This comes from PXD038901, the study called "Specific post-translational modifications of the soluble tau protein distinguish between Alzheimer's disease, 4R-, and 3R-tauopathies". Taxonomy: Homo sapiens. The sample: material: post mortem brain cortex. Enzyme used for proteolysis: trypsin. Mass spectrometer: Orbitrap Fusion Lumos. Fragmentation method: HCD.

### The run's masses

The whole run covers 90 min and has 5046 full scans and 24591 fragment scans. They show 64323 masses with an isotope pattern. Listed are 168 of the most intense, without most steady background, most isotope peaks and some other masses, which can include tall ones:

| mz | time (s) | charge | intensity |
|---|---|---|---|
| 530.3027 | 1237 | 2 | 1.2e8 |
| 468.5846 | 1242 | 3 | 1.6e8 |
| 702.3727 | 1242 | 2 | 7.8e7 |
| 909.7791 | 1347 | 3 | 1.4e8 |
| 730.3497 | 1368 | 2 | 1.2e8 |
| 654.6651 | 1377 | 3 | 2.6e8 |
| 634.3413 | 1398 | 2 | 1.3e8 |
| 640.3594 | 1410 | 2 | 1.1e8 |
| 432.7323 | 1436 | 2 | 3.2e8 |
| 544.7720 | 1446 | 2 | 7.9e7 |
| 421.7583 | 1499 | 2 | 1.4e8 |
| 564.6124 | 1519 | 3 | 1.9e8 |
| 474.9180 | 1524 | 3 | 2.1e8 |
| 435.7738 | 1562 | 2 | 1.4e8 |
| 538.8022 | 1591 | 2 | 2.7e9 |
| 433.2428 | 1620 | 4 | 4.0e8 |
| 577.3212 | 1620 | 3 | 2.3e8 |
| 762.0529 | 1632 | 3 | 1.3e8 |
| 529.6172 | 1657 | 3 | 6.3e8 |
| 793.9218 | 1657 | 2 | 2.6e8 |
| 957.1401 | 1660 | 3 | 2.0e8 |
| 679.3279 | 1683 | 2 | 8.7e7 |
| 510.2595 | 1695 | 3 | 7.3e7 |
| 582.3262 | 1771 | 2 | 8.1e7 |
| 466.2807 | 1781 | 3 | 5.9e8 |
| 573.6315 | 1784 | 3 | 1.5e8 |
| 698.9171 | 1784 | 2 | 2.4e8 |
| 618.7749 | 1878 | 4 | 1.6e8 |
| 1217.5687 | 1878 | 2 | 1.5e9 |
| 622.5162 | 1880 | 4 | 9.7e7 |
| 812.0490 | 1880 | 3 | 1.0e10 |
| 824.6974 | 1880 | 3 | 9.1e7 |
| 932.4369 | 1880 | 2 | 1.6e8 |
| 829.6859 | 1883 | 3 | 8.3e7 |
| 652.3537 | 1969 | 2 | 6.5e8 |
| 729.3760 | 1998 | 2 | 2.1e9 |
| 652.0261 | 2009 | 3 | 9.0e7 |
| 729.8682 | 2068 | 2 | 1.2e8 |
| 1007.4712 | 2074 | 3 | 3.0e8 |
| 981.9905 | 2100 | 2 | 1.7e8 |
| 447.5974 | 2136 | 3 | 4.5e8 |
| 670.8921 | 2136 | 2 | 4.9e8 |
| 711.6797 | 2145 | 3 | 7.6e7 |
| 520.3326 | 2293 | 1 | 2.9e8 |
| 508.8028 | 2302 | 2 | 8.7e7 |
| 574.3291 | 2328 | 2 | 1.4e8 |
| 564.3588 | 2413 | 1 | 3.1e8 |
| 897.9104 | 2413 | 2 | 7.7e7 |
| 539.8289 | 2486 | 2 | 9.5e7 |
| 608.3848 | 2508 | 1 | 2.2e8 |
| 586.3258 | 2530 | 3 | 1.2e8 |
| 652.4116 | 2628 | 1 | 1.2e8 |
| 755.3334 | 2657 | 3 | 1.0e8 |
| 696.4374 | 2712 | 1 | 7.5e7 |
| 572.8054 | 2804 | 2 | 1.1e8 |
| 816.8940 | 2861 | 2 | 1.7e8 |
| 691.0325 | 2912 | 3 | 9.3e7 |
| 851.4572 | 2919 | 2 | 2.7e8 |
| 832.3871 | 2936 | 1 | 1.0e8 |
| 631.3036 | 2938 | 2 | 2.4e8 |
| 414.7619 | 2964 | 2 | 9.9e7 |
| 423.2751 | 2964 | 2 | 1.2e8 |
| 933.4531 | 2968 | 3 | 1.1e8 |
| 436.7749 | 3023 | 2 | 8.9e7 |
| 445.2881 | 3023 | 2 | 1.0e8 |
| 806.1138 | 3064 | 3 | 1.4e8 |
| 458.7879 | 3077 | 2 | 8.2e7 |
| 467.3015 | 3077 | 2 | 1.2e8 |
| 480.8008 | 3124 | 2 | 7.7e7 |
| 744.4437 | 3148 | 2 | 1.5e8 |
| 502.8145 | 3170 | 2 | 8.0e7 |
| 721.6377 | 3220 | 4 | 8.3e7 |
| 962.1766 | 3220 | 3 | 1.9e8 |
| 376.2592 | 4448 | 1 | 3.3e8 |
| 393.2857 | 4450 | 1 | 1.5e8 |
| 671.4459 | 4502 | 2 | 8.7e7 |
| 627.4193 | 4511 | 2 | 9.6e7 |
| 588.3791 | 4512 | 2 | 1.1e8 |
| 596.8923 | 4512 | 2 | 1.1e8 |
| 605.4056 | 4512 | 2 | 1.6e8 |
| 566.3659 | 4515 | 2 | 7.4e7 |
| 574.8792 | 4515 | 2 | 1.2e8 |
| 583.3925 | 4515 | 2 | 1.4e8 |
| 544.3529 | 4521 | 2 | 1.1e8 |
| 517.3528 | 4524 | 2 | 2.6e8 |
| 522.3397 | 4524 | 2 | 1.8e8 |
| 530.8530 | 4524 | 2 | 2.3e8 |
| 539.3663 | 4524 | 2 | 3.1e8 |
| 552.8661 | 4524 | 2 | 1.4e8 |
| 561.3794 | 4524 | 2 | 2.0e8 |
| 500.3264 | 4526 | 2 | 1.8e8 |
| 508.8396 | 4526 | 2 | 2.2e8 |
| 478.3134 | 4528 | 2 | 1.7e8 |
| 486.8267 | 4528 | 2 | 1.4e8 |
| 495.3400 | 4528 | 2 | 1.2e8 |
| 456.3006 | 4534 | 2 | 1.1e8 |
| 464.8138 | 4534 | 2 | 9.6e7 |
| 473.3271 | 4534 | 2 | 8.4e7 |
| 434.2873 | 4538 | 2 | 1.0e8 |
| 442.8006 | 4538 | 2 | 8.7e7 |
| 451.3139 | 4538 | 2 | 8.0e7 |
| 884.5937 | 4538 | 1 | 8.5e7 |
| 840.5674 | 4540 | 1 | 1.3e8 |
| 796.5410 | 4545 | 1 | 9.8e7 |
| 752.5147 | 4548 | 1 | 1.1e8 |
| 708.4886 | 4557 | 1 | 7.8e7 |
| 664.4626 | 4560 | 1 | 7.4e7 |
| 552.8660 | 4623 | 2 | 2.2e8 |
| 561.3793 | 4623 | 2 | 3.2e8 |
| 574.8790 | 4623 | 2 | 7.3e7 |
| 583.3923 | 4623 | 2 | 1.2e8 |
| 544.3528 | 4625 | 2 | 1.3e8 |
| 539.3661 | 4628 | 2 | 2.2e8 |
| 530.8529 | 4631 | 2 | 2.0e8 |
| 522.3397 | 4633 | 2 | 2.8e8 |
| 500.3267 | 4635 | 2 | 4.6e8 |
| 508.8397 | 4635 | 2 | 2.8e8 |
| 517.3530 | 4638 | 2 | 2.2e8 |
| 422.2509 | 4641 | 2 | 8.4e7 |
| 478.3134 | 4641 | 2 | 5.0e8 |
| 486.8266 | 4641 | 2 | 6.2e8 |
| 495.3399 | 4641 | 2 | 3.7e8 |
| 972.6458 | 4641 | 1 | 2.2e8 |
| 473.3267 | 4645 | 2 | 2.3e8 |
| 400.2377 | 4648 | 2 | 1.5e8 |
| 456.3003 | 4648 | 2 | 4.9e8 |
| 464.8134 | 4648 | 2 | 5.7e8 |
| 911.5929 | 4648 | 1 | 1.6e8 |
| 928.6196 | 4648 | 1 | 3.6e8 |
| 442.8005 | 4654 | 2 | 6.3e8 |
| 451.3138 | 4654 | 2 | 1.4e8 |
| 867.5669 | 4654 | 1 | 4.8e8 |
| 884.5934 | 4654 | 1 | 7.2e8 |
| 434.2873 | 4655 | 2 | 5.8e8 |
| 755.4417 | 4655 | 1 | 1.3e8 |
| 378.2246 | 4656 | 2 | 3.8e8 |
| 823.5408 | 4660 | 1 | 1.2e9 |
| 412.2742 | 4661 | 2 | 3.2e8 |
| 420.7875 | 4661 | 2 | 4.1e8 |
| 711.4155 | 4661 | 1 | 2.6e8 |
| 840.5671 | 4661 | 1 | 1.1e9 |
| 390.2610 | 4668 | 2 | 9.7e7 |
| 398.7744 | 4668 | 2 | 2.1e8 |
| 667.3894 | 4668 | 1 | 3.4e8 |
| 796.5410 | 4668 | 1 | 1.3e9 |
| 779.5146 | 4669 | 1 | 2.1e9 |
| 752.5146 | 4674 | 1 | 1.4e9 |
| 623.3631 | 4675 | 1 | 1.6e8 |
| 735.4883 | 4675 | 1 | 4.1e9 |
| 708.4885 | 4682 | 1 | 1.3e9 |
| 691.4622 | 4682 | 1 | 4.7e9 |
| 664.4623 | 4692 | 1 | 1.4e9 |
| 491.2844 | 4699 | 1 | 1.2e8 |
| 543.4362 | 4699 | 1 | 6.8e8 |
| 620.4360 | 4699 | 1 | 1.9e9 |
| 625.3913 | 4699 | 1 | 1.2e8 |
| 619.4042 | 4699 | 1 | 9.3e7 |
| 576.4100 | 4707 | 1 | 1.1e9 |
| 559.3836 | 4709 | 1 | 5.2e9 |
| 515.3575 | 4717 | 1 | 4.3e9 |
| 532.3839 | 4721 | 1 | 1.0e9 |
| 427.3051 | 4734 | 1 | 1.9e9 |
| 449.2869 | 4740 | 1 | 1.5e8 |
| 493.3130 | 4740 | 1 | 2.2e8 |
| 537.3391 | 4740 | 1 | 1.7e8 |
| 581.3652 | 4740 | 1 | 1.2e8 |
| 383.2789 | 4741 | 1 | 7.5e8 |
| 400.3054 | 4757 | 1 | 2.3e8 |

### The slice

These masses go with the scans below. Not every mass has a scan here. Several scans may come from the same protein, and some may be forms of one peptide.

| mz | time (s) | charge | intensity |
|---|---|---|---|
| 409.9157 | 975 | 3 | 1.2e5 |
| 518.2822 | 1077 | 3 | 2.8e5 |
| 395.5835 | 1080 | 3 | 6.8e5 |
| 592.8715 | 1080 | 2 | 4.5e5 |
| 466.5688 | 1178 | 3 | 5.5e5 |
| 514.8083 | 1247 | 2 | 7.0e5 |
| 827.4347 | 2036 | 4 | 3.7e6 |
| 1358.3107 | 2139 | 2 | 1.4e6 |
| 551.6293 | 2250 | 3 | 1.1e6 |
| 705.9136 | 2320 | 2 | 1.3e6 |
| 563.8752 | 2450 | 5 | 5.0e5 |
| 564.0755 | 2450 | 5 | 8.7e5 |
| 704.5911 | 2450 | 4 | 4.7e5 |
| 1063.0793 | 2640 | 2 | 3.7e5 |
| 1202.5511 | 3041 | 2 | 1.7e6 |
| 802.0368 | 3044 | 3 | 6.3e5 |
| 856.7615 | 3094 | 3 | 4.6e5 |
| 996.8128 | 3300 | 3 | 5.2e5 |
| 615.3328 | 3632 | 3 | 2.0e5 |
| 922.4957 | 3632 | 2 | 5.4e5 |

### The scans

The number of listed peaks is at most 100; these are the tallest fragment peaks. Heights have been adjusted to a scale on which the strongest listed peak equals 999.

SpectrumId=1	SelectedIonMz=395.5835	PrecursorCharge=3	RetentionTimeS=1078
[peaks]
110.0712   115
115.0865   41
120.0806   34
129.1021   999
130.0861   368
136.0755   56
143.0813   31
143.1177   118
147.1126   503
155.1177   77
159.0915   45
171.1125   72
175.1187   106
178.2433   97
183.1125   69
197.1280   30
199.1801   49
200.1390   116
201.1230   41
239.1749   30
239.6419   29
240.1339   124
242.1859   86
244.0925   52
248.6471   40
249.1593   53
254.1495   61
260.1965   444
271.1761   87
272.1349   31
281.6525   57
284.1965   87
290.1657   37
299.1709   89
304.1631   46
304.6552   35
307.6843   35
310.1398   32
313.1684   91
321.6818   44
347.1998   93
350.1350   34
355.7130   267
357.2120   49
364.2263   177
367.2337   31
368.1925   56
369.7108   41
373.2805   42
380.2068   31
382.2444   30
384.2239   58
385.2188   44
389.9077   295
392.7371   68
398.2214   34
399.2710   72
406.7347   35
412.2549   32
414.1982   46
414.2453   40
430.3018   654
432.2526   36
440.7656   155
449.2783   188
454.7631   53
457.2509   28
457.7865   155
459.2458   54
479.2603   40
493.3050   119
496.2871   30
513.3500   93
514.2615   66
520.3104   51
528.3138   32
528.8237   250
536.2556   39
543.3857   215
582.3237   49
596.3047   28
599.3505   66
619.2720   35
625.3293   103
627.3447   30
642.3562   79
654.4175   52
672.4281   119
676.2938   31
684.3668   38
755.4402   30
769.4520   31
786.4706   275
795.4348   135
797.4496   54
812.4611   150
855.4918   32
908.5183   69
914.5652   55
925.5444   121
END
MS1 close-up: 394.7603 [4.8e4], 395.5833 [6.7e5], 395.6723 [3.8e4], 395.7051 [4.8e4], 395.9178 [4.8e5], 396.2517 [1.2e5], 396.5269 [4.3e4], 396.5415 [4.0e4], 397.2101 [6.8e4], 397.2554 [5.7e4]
Peak identities: 115.09 is internal-AA-CO | 129.10 is y1-H2O | 130.09 is y1-NH3 | 143.08 is internal-AA | 143.12 is internal-IG-CO | 147.11 is y1 | 171.11 is internal-IG | 183.11 is b2-NH3 | 200.14 is b2 | 242.19 is y2-H2O | 244.09 is internal-NE | 248.65 is b5-NH3(2+) | 254.15 is b3-NH3 | 260.20 is y2 | 271.18 is b3 | 284.20 is internal-IGI | 313.17 is b6-NH3(2+) | 321.68 is b6(2+) | 369.71 is b7-NH3(2+) | 373.28 is y3 | 382.24 is b4-NH3 | 385.22 is internal-AAKN | 389.91 is p-NH3(3+) | 398.22 is b8-NH3(2+) | 399.27 is b4 | 406.73 is b8(2+) | 414.20 is internal-NEIG | 430.30 is y4 | 449.28 is y8-NH3(2+) | 454.76 is b9-NH3(2+) | 457.79 is y8(2+) | 493.31 is y9(2+) | 496.29 is b5-NH3 | 520.31 is y10-NH3(2+) | 528.82 is y10(2+) | 543.39 is y5 | 625.33 is b6-NH3 | 642.36 is b6 | 654.42 is y6-H2O | 672.43 is y6 | 755.44 is b7 | 769.45 is y7-NH3 | 786.47 is y7 | 795.43 is b8-NH3 | 812.46 is b8 | 908.52 is b9-NH3 | 914.57 is y8 | 925.54 is b9
Assignment: KAAKNEIGILK
Match confidence: confident, 99%
Source protein: CaM kinase-like vesicle-associated protein (CAMKV, Q8NCB2)

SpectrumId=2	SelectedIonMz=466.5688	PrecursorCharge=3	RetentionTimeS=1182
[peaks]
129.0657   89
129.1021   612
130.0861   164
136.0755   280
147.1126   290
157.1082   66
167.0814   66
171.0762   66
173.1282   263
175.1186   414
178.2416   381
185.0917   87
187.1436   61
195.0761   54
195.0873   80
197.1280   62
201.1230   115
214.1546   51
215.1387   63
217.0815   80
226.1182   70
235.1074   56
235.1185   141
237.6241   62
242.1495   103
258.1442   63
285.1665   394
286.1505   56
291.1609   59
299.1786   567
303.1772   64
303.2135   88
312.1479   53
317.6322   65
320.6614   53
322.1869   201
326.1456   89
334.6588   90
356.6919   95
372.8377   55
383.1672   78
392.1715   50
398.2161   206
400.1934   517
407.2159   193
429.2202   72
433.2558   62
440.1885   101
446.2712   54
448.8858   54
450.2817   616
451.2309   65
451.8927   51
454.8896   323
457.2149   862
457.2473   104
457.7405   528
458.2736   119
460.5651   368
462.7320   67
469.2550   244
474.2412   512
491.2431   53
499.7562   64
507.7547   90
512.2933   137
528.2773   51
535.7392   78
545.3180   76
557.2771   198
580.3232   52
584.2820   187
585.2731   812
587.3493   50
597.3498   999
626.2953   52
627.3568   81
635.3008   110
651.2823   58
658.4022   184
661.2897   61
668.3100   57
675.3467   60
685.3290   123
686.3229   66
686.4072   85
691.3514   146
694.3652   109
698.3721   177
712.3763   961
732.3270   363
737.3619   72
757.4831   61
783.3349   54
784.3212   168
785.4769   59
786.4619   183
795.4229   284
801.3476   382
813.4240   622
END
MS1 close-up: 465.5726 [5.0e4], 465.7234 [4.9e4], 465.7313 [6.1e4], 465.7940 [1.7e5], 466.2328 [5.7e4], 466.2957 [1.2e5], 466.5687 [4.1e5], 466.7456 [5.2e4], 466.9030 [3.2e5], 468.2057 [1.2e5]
Peak identities: 129.10 is y1-H2O | 130.09 is y1-NH3 | 147.11 is y1 | 217.08 is internal-TD | 285.17 is b2 | 299.18 is y4(2+) | 303.21 is y2 | 334.66 is b6-H2O(2+) | 356.69 is y5(2+) | 383.17 is b3-NH3 | 392.17 is b7-H2O(2+) | 400.19 is b3 | 407.22 is y6(2+) | 429.22 is a4 | 433.26 is y3-NH3 | 440.19 is b4-NH3 | 450.28 is y3 | 457.21 is b4 | 460.57 is p-H2O(3+) | 462.73 is y7-NH3(2+) | 491.24 is y8-NH3(2+) | 499.76 is y8(2+) | 557.28 is a5 | 580.32 is y4-NH3 | 585.27 is b5 | 597.35 is y4 | 626.30 is b10(2+) | 668.31 is b6-H2O | 686.32 is b6 | 694.37 is y5-H2O | 712.38 is y5 | 783.33 is b7-H2O | 784.32 is b7-NH3 | 801.35 is b7 | 813.42 is y6
Assignment: RQN(+0.98)GQTDFFRK
Match confidence: probable, 95%
Source protein: Tenascin-R (TNR, Q92752)

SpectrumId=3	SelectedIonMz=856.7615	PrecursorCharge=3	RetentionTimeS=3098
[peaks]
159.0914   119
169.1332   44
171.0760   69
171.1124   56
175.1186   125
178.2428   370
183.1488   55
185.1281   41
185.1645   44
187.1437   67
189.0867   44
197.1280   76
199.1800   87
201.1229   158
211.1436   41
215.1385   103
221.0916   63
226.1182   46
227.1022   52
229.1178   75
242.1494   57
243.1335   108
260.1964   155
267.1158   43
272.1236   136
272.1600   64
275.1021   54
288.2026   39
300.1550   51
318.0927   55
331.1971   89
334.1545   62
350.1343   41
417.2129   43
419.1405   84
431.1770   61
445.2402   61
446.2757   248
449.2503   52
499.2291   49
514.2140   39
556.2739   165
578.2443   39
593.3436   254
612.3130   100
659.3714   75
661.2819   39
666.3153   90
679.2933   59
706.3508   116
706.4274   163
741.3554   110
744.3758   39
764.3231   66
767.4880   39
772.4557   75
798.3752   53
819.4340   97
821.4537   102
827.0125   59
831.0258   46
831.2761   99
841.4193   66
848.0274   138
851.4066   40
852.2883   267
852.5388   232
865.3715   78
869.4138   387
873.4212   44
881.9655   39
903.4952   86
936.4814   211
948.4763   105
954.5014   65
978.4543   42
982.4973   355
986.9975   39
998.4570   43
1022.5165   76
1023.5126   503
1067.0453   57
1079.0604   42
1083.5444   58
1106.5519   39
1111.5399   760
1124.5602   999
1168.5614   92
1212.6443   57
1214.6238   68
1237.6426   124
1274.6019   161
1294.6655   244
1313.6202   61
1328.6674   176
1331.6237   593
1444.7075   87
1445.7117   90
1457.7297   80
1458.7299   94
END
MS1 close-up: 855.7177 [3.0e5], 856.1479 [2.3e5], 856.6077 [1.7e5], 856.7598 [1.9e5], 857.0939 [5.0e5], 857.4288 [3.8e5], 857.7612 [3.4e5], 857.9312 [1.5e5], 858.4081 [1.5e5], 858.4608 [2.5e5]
Peak identities: 159.09 is immonium W | 171.08 is internal-TS-H2O | 171.11 is internal-GI | 185.13 is internal-AL | 187.14 is internal-IT-CO | 189.09 is internal-TS | 197.13 is internal-IT-H2O | 201.12 is internal-DI-CO | 215.14 is internal-IT | 221.09 is internal-YG | 229.12 is internal-DI | 242.15 is internal-GAL | 243.13 is internal-IE | 260.20 is y2 | 272.16 is internal-GIT | 300.16 is internal-IEG | 318.09 is internal-SDD | 334.15 is internal-FW | 350.13 is internal-EYG | 419.14 is internal-TSDD | 431.18 is internal-SDDI | 446.28 is y3 | 449.25 is internal-PTHI | 499.23 is b4 | 556.27 is b10(2+) | 593.34 is y4 | 612.31 is b5 | 666.32 is b12(2+) | 706.43 is y5 | 741.36 is b6 | 798.38 is b7 | 821.45 is y6 | 841.42 is y14-H2O(2+) | 851.41 is b8-H2O | 869.41 is b8 | 936.48 is y7 | 954.50 is a9 | 982.50 is b9 | 1023.51 is y8 | 1083.54 is a10 | 1106.55 is y9-H2O | 1111.54 is b10 | 1124.56 is y9 | 1237.64 is y10 | 1274.60 is b11 | 1294.67 is y11 | 1313.62 is b12-H2O | 1331.62 is b12 | 1444.71 is b13 | 1445.71 is b13 iso1 | 1457.73 is y12 | 1458.73 is y12 iso1
Assignment: YPTHIEGALEYGITSDDIFWLK
Match confidence: confident, 99%
Source protein: Thioredoxin reductase 2, mitochondrial (TXNRD2, Q9NNW7)

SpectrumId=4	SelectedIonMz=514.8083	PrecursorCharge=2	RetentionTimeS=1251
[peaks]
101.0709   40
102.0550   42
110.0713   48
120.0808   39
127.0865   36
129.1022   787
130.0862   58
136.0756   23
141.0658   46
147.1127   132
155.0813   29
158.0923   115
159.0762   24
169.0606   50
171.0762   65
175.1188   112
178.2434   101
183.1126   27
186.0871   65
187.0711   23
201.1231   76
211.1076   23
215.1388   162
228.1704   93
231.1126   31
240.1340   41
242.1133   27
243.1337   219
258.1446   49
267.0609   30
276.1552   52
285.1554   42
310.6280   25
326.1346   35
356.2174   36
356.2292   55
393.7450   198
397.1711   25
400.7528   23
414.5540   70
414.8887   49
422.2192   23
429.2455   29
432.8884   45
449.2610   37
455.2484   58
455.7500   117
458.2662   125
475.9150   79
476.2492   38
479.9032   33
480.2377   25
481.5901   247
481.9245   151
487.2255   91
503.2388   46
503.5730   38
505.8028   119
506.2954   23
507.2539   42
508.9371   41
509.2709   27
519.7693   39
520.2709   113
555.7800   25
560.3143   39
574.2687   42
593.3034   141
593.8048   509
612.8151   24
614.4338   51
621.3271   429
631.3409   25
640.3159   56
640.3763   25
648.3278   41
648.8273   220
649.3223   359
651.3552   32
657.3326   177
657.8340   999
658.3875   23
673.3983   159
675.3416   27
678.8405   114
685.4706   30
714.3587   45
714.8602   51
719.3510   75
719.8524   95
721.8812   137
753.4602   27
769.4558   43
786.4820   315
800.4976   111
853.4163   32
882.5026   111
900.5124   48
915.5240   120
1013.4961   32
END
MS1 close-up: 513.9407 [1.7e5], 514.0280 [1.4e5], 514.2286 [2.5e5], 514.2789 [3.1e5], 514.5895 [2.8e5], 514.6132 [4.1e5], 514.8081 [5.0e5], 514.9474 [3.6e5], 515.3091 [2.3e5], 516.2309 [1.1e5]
Peak identities: 101.07 is immonium Q | 102.06 is immonium E | 129.10 is y1-H2O | 130.09 is y1-NH3 | 147.11 is y1 | 215.14 is a2 | 243.13 is b2 | 258.14 is y2-H2O | 276.16 is y2 | 356.22 is b3 | 393.75 is y6(2+) | 449.26 is y7-H2O(2+) | 458.27 is y7(2+) | 505.80 is p-H2O(2+) | 506.30 is p-NH3(2+) | 640.38 is b5 | 673.40 is y5 | 753.46 is b6 | 769.46 is y6-NH3 | 786.48 is y6 | 882.50 is b7 | 915.52 is y7
Assignment: LEIQRIEK
Match confidence: confident, 99%
Source protein: Dynein axonemal intermediate chain 7 (DNAI7, Q6TDU7)

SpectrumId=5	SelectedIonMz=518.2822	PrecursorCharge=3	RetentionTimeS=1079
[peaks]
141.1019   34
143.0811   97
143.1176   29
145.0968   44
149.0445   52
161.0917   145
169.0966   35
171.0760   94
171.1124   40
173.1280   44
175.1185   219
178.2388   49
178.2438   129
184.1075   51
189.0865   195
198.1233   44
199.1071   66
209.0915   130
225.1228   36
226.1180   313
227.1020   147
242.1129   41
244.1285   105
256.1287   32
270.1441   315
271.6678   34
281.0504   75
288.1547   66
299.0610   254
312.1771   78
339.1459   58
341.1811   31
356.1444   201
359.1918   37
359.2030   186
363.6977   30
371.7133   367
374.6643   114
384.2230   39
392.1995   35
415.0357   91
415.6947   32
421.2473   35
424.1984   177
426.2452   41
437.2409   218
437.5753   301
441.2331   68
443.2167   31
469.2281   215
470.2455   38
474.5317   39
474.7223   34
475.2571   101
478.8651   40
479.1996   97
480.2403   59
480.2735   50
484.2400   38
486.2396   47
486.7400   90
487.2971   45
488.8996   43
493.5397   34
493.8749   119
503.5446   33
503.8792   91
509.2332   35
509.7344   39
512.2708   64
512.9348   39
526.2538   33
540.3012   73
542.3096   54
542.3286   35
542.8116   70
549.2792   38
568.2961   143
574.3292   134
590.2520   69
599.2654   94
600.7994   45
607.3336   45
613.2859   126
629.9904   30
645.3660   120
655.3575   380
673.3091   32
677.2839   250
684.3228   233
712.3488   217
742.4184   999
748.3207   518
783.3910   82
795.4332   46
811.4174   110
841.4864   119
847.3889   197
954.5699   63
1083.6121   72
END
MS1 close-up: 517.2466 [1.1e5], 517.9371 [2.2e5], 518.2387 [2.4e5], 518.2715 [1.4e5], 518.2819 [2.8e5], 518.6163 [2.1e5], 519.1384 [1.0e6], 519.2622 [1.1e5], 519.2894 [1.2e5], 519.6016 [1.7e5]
Peak identities: 175.12 is y1 | 226.12 is b2-H2O | 227.10 is b2-NH3 | 244.13 is b2 | 256.13 is internal-PAS | 341.18 is b3 | 356.14 is internal-PEE | 359.20 is y3 | 371.71 is y7(2+) | 384.22 is internal-PASK | 421.25 is y8(2+) | 437.24 is y12(3+) | 437.58 is y12(3+) iso1 | 469.23 is internal-PEEI | 484.24 is internal-KPEE | 487.30 is y4 | 542.31 is y10(2+) | 542.81 is y10(2+) iso1 | 568.30 is internal-PEEIV | 574.33 is y5 | 599.27 is b5 | 645.37 is y6 | 655.36 is y12(2+) | 712.35 is b6 | 742.42 is y7 | 811.42 is b7 | 841.49 is y8 | 954.57 is y9 | 1083.61 is y10
Assignment: DKPEEIVPASKPSR
Match confidence: confident, 99%
Source protein: SH3 and multiple ankyrin repeat domains protein 2 (SHANK2, Q9UPX8)
Likely co-fragmented peptide: STVASM(+15.99)MHR (2+, m/z 518.24): 189.09 is b2 | 288.15 is b3 | 312.18 is y2 | 359.19 is b4 | 443.22 is y3 | 590.25 is y4 | 677.28 is y5 | 748.32 is y6 | 847.39 is y7

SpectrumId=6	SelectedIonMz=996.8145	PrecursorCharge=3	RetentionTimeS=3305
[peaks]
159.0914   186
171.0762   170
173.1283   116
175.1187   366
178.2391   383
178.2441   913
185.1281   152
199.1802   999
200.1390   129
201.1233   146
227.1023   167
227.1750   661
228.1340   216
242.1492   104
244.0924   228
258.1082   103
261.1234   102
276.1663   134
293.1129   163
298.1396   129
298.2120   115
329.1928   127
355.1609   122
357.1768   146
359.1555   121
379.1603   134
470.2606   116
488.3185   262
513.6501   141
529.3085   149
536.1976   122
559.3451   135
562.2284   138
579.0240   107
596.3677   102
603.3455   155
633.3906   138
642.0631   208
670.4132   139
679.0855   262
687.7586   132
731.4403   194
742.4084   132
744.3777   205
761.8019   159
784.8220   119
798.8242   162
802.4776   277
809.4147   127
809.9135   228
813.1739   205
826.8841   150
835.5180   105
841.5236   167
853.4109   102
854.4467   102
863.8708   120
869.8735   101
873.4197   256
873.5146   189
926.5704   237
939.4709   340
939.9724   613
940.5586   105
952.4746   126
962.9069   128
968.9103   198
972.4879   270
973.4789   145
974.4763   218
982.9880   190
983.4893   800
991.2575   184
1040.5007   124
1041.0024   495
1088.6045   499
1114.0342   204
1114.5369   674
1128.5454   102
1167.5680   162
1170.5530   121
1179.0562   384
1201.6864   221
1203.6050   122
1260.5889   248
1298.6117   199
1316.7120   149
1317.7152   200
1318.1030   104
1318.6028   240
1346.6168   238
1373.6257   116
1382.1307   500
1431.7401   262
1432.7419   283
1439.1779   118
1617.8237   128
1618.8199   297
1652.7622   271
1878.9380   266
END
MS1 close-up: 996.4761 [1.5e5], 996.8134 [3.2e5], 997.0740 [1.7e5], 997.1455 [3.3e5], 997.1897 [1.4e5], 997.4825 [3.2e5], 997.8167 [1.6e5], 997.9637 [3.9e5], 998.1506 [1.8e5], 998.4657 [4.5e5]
Peak identities: 159.09 is immonium W | 175.12 is y1 | 199.18 is a2 | 227.18 is b2 | 242.15 is internal-LAG | 244.09 is internal-AGD | 276.17 is y2 | 298.21 is b3 | 357.18 is internal-LAGD | 470.26 is b5 | 488.32 is y4 | 562.23 is internal-PYWD | 603.35 is y5 | 731.44 is y6 | 802.48 is y7 | 809.41 is y14(2+) | 809.91 is y14(2+) iso1 | 873.51 is y8 | 939.47 is y16(2+) | 939.97 is y16(2+) iso1 | 974.48 is y17-NH3(2+) | 982.99 is y17(2+) | 1040.50 is y18(2+) | 1088.60 is y10 | 1114.03 is y19(2+) | 1201.69 is y11 | 1316.71 is y12 | 1317.72 is y12 iso1 | 1431.74 is y13 | 1432.74 is y13 iso1 | 1617.82 is y14
Assignment: ILAGDYEFDSPYWDDISQAAKDLVTR
Match confidence: confident, 99%
Source protein: CaM kinase-like vesicle-associated protein (CAMKV, Q8NCB2)

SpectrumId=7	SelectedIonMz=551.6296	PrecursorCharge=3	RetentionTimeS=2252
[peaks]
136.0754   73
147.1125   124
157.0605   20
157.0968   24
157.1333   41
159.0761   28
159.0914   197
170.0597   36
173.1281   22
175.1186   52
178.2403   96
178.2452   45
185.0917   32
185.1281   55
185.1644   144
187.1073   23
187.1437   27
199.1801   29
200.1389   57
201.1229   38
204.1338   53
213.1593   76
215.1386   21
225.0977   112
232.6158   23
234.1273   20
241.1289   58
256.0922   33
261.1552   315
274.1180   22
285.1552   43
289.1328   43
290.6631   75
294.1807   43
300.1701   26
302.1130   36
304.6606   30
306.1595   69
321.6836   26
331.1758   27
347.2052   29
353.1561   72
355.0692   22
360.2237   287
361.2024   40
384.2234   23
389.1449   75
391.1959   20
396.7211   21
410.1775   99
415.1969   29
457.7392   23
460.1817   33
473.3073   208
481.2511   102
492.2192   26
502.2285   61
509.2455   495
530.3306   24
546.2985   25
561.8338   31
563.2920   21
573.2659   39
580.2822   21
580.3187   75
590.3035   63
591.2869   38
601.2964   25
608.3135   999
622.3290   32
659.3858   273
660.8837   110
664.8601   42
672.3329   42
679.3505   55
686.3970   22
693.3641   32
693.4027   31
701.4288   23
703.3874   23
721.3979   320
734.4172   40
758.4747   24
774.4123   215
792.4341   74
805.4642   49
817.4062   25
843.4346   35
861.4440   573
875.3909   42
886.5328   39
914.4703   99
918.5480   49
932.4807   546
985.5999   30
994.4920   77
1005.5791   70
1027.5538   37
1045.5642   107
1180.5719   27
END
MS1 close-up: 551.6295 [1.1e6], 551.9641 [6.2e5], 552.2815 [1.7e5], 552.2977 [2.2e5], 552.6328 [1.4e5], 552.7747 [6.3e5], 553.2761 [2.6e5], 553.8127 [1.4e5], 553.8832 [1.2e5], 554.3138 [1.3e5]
Peak identities: 147.11 is y1 | 157.10 is internal-GV | 157.13 is internal-IA-CO | 159.08 is internal-AS | 159.09 is immonium W | 185.13 is internal-IA | 185.16 is internal-VI-CO | 187.11 is y2-NH3 | 204.13 is y2 | 213.16 is internal-VI | 225.10 is b2 | 261.16 is y3 | 274.12 is internal-DW-CO | 285.16 is internal-QGV | 300.17 is internal-WL | 302.11 is internal-DW | 304.66 is b6(2+) | 321.68 is y6-NH3(2+) | 353.16 is b3 | 360.22 is y4 | 361.20 is b7(2+) | 384.22 is internal-QGVV | 389.14 is internal-SDW | 396.72 is b8(2+) | 410.18 is b4 | 415.20 is internal-DWL | 457.74 is y9-H2O(2+) | 460.18 is internal-ASDW | 473.31 is y5 | 481.25 is a5 | 492.22 is b5-NH3 | 502.23 is internal-SDWL | 509.25 is b5 | 580.32 is a6 | 590.30 is b6-H2O | 591.29 is b6-NH3 | 608.31 is b6 | 659.39 is y6 | 693.40 is a7 | 703.39 is b7-H2O | 721.40 is b7 | 774.41 is y7 | 792.43 is b8 | 843.43 is y8-H2O | 861.44 is y8 | 914.47 is y9-H2O | 932.48 is y9 | 994.49 is b10 | 1027.55 is y10-H2O | 1045.56 is y10 | 1180.57 is b11
Assignment: SHQGVVIASDWLVGGK
Match confidence: confident, 99%
Source protein: WD repeat-containing protein 37 (WDR37, Q9Y2I8)

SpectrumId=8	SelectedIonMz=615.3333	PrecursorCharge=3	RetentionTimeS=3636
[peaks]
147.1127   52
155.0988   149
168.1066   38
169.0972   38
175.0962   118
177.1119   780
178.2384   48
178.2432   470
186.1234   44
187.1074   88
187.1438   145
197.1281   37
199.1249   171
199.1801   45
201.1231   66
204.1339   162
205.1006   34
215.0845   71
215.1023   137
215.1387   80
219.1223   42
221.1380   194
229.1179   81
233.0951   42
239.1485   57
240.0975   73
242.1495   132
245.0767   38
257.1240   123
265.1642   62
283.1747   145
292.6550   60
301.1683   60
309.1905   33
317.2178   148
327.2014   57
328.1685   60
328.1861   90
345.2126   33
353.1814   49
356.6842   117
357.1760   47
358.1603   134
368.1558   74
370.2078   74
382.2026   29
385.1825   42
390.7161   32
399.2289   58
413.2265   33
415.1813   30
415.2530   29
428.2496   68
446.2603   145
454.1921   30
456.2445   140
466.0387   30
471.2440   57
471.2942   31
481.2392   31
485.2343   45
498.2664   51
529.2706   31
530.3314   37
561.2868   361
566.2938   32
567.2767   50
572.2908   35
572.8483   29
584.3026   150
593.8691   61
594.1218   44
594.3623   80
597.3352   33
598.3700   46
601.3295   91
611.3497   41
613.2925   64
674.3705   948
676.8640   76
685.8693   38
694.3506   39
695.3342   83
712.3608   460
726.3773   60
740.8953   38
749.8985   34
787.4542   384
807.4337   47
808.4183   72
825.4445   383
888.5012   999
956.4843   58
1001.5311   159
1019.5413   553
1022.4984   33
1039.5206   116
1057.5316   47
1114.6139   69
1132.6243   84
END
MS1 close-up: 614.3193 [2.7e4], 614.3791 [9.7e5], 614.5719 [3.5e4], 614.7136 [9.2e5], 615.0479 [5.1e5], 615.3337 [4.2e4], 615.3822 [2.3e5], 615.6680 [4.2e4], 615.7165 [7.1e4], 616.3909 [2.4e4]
Peak identities: 147.11 is y1 | 186.12 is y2-H2O | 187.11 is a2 | 187.14 is internal-TI-CO | 197.13 is internal-TI-H2O | 201.12 is internal-DL-CO | 204.13 is y2 | 205.10 is internal-MT-CO | 215.08 is internal-MT-H2O | 215.10 is b2 | 215.14 is internal-TI | 229.12 is internal-DL | 233.10 is internal-MT | 242.15 is internal-LQ | 245.08 is internal-DE | 257.12 is internal-QQ | 317.22 is y3 | 328.19 is b3 | 357.18 is internal-DLQ | 358.16 is internal-IDE | 370.21 is internal-LQQ | 385.18 is internal-QQQ | 415.18 is internal-DELG | 428.25 is y4-H2O | 446.26 is y4 | 456.24 is b4 | 471.24 is internal-IIDE | 485.23 is internal-DLQQ | 498.27 is internal-LQQQ | 561.29 is y5 | 566.29 is b5-H2O | 567.28 is b5-NH3 | 584.30 is b5 | 674.37 is y6 | 685.87 is y12-H2O(2+) | 694.35 is b6-H2O | 695.33 is b6-NH3 | 712.36 is b6 | 749.90 is y13-H2O(2+) | 787.45 is y7 | 807.43 is b7-H2O | 808.42 is b7-NH3 | 825.44 is b7 | 888.50 is y8 | 956.48 is b8 | 1001.53 is y9-H2O | 1019.54 is y9 | 1039.52 is b9-H2O | 1057.53 is b9 | 1114.61 is y10-H2O | 1132.62 is y10
Assignment: VDLQQQIMTIIDELGK
Match confidence: confident, 99%
Source protein: Alpha-tubulin N-acetyltransferase 1 (ATAT1, Q5SQI0)

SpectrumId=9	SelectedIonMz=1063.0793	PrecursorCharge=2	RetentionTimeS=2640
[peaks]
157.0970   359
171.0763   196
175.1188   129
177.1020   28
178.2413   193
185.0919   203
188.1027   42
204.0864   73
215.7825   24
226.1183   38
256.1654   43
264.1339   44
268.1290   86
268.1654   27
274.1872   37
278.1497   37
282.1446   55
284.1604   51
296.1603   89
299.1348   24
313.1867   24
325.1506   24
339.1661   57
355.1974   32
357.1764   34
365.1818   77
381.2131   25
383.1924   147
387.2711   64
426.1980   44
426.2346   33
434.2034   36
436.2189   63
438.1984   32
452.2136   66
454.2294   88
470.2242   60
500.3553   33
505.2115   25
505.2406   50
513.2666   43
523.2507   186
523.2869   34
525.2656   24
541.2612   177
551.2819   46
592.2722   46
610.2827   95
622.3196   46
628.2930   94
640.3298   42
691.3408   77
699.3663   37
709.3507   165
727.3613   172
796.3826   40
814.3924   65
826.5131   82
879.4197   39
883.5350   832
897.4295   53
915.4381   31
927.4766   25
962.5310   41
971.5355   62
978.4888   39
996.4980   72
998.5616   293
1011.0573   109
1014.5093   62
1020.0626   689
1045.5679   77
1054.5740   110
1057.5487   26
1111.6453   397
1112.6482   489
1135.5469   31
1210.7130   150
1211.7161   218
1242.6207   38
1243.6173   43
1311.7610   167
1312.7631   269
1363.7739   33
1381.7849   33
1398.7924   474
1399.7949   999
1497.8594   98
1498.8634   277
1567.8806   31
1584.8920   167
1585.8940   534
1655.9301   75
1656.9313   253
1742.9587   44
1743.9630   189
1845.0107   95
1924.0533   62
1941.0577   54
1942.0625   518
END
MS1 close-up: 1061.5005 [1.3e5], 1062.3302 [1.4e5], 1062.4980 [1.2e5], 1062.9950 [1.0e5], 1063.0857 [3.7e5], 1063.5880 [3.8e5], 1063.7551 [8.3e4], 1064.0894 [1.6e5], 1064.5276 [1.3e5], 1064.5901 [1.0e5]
Peak identities: 157.10 is a2 | 175.12 is y1 | 185.09 is b2 | 264.13 is b3-H2O | 274.19 is y2 | 278.15 is internal-PPT-H2O | 282.14 is b3 | 296.16 is internal-PPT | 355.20 is a4 | 357.18 is internal-PTSA | 365.18 is b4-H2O | 383.19 is b4 | 387.27 is y3 | 452.21 is b5-H2O | 454.23 is internal-PPTSA | 470.22 is b5 | 500.36 is y4 | 513.27 is a6 | 523.25 is b6-H2O | 541.26 is b6 | 610.28 is b7-H2O | 628.29 is b7 | 699.37 is a8 | 709.35 is b8-H2O | 727.36 is b8 | 796.38 is b9-H2O | 814.39 is b9 | 826.51 is y7 | 883.54 is y8 | 897.43 is b10-H2O | 915.44 is b10 | 962.53 is y19-NH3(2+) | 996.50 is b11-H2O | 998.56 is y9 | 1011.06 is y20-NH3(2+) | 1014.51 is b11 | 1054.57 is p-NH3(2+) | 1111.65 is y10 | 1112.65 is y10 iso1 | 1210.71 is y11 | 1211.72 is y11 iso1 | 1242.62 is b13 | 1243.62 is b13 iso1 | 1311.76 is y12 | 1398.79 is y13 | 1497.86 is y14 | 1567.88 is y15-NH3 | 1584.89 is y15 | 1655.93 is y16 | 1742.96 is y17 | 1941.06 is y19
Assignment: SPPTSASVSTVIDGPTQILVR
Match confidence: confident, 99%
Source protein: Tenascin-R (TNR, Q92752)

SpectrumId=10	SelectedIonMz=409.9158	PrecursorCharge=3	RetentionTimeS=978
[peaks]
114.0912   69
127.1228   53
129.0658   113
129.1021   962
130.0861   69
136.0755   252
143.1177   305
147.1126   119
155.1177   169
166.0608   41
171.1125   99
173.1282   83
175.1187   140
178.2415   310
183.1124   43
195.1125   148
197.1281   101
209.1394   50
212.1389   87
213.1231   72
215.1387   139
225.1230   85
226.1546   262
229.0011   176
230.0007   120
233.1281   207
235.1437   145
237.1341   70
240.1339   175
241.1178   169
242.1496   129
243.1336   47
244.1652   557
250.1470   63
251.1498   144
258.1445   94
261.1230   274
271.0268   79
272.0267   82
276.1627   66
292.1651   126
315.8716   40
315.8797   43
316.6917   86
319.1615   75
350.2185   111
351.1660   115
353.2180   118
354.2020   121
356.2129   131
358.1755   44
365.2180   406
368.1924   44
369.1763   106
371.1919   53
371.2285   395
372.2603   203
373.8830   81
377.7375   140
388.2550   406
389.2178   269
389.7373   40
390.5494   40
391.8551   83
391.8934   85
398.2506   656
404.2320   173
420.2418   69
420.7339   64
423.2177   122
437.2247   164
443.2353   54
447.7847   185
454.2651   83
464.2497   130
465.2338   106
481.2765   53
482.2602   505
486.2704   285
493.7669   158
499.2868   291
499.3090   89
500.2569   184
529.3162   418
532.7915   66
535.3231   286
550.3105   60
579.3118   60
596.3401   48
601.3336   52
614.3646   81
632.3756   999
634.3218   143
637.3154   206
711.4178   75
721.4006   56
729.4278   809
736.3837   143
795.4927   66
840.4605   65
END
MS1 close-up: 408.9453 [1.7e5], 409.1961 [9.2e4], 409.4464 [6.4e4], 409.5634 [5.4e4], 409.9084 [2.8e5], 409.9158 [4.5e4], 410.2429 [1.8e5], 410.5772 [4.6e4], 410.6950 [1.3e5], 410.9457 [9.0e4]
Peak identities: 136.08 is immonium Y | 143.12 is a2 | 171.11 is b2 | 175.12 is y1 | 356.21 is b7-H2O(2+) | 365.22 is b7(2+) | 389.74 is y7-NH3(2+) | 398.25 is y7(2+) | 447.78 is y8(2+) | 499.31 is y4 | 529.32 is y9(2+) | 601.33 is b6 | 614.36 is p(2+) | 711.42 is b7-H2O | 729.43 is b7 | 795.49 is y7
Assignment: AVYVPAKPARR
Match confidence: confident, 99%
Source protein: SH3 and multiple ankyrin repeat domains protein 2 (SHANK2, Q9UPX8)
Likely co-fragmented peptide: KEIQPPYKPK (3+, m/z 409.91): 147.11 is y1 | 244.17 is y2 | 258.14 is b2 | 371.23 is b3 | 372.26 is y3 | 499.29 is b4 | 535.32 is y4 | 596.34 is b5 | 632.38 is y5

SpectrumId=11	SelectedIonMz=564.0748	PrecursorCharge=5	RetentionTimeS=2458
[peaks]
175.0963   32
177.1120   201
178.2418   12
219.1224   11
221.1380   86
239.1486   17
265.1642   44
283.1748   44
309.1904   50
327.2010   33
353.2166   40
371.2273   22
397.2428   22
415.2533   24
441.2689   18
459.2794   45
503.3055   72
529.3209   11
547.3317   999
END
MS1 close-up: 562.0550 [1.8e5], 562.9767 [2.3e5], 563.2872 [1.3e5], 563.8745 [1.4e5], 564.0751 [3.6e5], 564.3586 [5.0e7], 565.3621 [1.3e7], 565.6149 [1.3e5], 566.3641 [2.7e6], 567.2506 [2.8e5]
Peak identities: no ion series assigned
Assignment: unassigned

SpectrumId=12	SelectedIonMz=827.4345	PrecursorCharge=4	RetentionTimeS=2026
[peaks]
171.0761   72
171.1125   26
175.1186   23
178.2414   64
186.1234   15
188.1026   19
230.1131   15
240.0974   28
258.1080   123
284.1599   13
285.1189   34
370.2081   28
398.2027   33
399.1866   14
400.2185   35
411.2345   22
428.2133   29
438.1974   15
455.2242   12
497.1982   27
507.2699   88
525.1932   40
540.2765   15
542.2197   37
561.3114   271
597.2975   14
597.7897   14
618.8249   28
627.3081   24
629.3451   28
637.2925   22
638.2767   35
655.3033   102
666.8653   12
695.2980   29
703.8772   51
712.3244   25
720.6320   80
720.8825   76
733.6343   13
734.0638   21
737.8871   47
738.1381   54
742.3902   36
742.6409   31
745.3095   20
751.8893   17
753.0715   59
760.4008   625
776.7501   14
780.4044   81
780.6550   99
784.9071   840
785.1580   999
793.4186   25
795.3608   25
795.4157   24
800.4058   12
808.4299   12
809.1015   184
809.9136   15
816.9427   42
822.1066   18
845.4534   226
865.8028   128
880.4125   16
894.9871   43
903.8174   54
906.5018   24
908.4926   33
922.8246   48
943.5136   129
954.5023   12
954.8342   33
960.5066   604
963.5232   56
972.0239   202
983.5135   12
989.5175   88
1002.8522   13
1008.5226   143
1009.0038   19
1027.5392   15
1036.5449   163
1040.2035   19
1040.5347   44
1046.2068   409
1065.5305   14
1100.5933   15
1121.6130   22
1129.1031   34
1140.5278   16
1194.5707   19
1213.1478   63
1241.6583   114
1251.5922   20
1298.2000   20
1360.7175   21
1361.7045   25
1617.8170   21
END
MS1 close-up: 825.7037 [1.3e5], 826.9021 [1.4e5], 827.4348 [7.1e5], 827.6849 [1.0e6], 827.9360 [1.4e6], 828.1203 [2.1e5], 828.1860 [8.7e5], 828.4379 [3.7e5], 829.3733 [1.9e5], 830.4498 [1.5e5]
Peak identities: 171.08 is internal-P(+15.99)G | 171.11 is b2 | 175.12 is y1 | 186.12 is internal-GK | 240.10 is internal-P(+15.99)GS-H2O | 258.11 is internal-P(+15.99)GS | 284.16 is b3 | 285.12 is internal-P(+15.99)GN | 398.20 is internal-P(+15.99)GNI | 399.19 is internal-P(+15.99)GID | 400.22 is a5 | 428.21 is b5 | 455.22 is internal-P(+15.99)GNIG | 507.27 is y16(3+) | 540.28 is internal-PAGKEG | 542.22 is internal-P(+15.99)GSP(+15.99)GN | 561.31 is y12(2+) | 618.82 is y13(2+) | 629.35 is y20(3+) | 695.30 is b8-NH3 | 703.88 is y15(2+) | 712.32 is b8 | 734.06 is y23(3+) | 751.89 is y16-NH3(2+) | 753.07 is y24(3+) | 760.40 is y16(2+) | 776.75 is y25(3+) | 784.91 is y34(4+) | 785.16 is y34(4+) iso1 | 800.41 is b26(3+) | 808.43 is y17-NH3(2+) | 809.10 is y26(3+) | 816.94 is y17(2+) | 845.45 is y18(2+) | 865.80 is y28(3+) | 894.99 is y19(2+) | 903.82 is y29(3+) | 908.49 is y10 | 922.82 is y30(3+) | 943.51 is y20(2+) | 960.51 is y31(3+) | 972.02 is y21(2+) | 989.52 is y32(3+) | 1008.52 is y33(3+) | 1036.54 is y22(2+) | 1046.21 is y34(3+) | 1100.59 is y23(2+) | 1121.61 is y12 | 1129.10 is y24(2+) | 1213.15 is y26(2+) | 1241.66 is y27(2+) | 1298.20 is y28(2+) | 1617.82 is b18
Assignment: GLP(+15.99)GSP(+15.99)GNIGPAGKEGPVGLP(+15.99)GIDGRP(+15.99)GPIGPAGAR
Match confidence: likely, 65%
Next best: GLP(+15.99)GSP(+15.99)GNIGPAGKEGPVGLP(+15.99)GIDGRPGP(+15.99)IGPAGAR (unlikely, 5%); GLP(+15.99)GSP(+15.99)GNIGPAGKEGPVGLP(+15.99)GIDGRPGPIGP(+15.99)AGAR (unlikely, 5%)
The site of the modification is ambiguous.
Source protein: Collagen alpha-2(I) chain (COL1A2, P08123), if the peptide is right

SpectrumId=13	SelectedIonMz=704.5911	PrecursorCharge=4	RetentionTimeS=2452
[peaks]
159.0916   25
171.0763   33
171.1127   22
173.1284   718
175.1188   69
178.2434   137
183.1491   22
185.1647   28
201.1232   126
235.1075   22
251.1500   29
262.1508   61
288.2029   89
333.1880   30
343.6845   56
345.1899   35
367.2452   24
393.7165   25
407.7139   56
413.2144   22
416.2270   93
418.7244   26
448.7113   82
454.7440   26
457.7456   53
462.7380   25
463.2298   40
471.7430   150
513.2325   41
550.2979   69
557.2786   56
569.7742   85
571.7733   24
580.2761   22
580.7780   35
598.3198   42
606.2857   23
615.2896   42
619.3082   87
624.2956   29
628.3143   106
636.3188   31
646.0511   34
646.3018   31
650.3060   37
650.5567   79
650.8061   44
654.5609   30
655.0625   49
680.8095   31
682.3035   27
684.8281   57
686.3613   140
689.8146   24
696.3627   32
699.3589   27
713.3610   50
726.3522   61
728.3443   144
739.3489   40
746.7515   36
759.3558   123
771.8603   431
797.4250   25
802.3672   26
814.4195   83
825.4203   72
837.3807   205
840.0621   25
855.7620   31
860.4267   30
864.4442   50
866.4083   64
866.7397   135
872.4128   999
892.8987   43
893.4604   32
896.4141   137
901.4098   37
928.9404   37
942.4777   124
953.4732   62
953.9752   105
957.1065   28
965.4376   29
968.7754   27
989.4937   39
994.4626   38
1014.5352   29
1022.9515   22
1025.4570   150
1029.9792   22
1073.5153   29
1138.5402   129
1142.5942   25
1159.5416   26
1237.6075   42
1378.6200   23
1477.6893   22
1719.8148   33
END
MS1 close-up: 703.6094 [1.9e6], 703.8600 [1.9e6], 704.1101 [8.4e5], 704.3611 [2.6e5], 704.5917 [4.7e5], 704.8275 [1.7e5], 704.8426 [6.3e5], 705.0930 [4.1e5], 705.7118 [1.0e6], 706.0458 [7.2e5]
Peak identities: 173.13 is a2 | 175.12 is y1 | 201.12 is b2 | 333.19 is y3 | 367.25 is internal-PLR | 448.71 is y8(2+) | 513.23 is y9(2+) | 557.28 is y5 | 569.77 is y10(2+) | 619.31 is y11(2+) | 628.31 is y6 | 654.56 is y23(4+) | 682.30 is y18(3+) | 684.83 is y12(2+) | 686.36 is internal-PLRGFD | 728.34 is y13(2+) | 759.36 is y7 | 771.86 is y14(2+) | 802.37 is y21(3+) | 837.38 is y15(2+) | 840.06 is y22(3+) | 872.41 is y23(3+) | 892.90 is y16-NH3(2+) | 896.41 is y8 | 901.41 is y16(2+) | 965.44 is y17(2+) | 1014.54 is b9 | 1022.95 is y18(2+) | 1025.46 is y9 | 1138.54 is y10 | 1142.59 is b10 | 1237.61 is y11
Assignment: SIPLRGFDQQMSSMVIEHMASHGTR
Match confidence: confident, 99%
Source protein: Thioredoxin reductase 2, mitochondrial (TXNRD2, Q9NNW7)

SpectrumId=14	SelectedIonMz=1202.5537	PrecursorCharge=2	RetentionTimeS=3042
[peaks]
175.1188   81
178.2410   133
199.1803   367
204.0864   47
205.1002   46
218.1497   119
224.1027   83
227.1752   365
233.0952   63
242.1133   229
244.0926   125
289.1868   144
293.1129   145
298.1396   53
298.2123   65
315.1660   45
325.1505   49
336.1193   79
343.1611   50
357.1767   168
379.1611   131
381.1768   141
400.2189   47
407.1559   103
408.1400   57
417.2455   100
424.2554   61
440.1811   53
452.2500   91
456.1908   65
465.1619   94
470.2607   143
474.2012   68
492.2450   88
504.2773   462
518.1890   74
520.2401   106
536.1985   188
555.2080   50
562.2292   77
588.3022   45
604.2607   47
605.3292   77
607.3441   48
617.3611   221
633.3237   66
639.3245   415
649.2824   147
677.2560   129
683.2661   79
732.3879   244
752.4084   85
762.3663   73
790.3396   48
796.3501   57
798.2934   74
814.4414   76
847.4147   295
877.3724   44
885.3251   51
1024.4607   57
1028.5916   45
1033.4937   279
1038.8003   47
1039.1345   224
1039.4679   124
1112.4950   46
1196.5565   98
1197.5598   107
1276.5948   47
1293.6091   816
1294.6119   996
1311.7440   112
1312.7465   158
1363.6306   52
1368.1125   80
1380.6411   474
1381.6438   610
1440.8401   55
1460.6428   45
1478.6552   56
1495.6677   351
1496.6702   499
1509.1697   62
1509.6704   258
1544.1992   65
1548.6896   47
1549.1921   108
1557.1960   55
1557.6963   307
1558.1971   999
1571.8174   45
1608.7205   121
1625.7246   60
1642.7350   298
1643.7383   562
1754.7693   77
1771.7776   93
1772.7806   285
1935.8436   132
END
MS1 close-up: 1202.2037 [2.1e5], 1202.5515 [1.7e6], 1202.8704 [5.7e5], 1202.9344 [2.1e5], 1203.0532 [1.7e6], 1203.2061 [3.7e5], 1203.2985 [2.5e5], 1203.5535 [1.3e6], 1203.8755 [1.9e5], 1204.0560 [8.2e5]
Relative to scan 6, this peptide measures about 584.33 Da lighter. The peaks in common include that scan's b2, b3 and b5. Shifted by that mass: scan 6's y7 to 218.15 (y2 here), y8 to 289.19 (y3 here), y10 to 504.28 (y5 here), y11 to 617.36 (y6 here), y12 to 732.39 (y7 here).
Peak identities: 199.18 is a2 | 218.15 is y2 | 227.18 is b2 | 244.09 is internal-AGD | 289.19 is y3 | 298.21 is b3 | 336.12 is internal-GDY | 357.18 is internal-LAGD | 400.22 is y4-NH3 | 407.16 is internal-AGDY | 408.14 is internal-DYE | 417.25 is y4 | 440.18 is internal-YEF | 452.25 is b5-H2O | 465.16 is internal-GDYE | 470.26 is b5 | 504.28 is y5 | 555.21 is internal-DYEF | 562.23 is internal-PYWD | 605.33 is a6 | 617.36 is y6 | 633.32 is b6 | 677.26 is internal-PYWDD | 732.39 is y7 | 762.37 is b7 | 790.34 is internal-PYWDDI | 847.41 is y8 | 1024.46 is b9 | 1033.49 is y9 | 1196.56 is y10 | 1197.56 is y10 iso1 | 1276.59 is y11-NH3 | 1293.61 is y11 | 1294.61 is y11 iso1 | 1380.64 is y12 | 1381.64 is y12 iso1 | 1478.66 is y13-NH3 | 1495.67 is y13 | 1496.67 is y13 iso1 | 1557.70 is b13 | 1625.72 is y14-NH3 | 1642.74 is y14 | 1643.74 is y14 iso1 | 1771.78 is y15
Assignment: ILAGDYEFDSPYWDDISQAAK
Match confidence: confident, 99%
Source protein: CaM kinase-like vesicle-associated protein (CAMKV, Q8NCB2)

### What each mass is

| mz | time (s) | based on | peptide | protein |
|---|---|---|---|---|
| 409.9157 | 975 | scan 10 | AVYVPAKPARR | SHANK2 |
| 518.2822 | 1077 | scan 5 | DKPEEIVPASKPSR | SHANK2 |
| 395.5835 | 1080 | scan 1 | KAAKNEIGILK | CAMKV |
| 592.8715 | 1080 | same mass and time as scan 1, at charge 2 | KAAKNEIGILK | CAMKV |
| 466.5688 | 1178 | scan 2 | RQN(+0.98)GQTDFFRK | TNR |
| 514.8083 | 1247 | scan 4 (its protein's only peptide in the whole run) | LEIQRIEK | DNAI7 (rests on one peptide) |
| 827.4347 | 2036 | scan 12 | GLP(+15.99)GSP(+15.99)GNIGPAGKEGPVGLP(+15.99)GIDGRP(+15.99)GPIGPAGAR (uncertain) | COL1A2, if the peptide is right |
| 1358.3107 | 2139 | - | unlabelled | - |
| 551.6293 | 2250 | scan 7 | SHQGVVIASDWLVGGK | WDR37 |
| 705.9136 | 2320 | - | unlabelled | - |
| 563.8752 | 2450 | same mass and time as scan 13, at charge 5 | SIPLRGFDQQMSSMVIEHMASHGTR | TXNRD2 |
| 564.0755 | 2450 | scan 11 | unlabelled | - |
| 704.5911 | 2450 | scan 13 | SIPLRGFDQQMSSMVIEHMASHGTR | TXNRD2 |
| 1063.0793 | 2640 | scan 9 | SPPTSASVSTVIDGPTQILVR | TNR |
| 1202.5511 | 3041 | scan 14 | ILAGDYEFDSPYWDDISQAAK | CAMKV |
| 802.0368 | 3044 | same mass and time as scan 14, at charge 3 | ILAGDYEFDSPYWDDISQAAK | CAMKV |
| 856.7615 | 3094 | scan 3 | YPTHIEGALEYGITSDDIFWLK | TXNRD2 |
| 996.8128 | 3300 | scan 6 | ILAGDYEFDSPYWDDISQAAKDLVTR | CAMKV |
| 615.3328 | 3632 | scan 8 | VDLQQQIMTIIDELGK | ATAT1 |
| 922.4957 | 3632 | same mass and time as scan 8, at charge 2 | VDLQQQIMTIIDELGK | ATAT1 |

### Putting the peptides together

- Scans 1, 6 and 14: 3 peptides of CaM kinase-like vesicle-associated protein (CAMKV, Q8NCB2). These scans cover residues 65-75 and 240-265 of its 501 residues.
- Scans 2 and 9: 2 peptides of Tenascin-R (TNR, Q92752). These scans cover residues 493-513 and 1183-1193 of its 1358 residues.
- Scans 3 and 13: 2 peptides of Thioredoxin reductase 2, mitochondrial (TXNRD2, Q9NNW7). These scans cover residues 194-215 and 250-274 of its 524 residues.
- Scans 5 and 10: 2 peptides of SH3 and multiple ankyrin repeat domains protein 2 (SHANK2, Q9UPX8). These scans cover residues 770-783 and 999-1009 of its 1849 residues.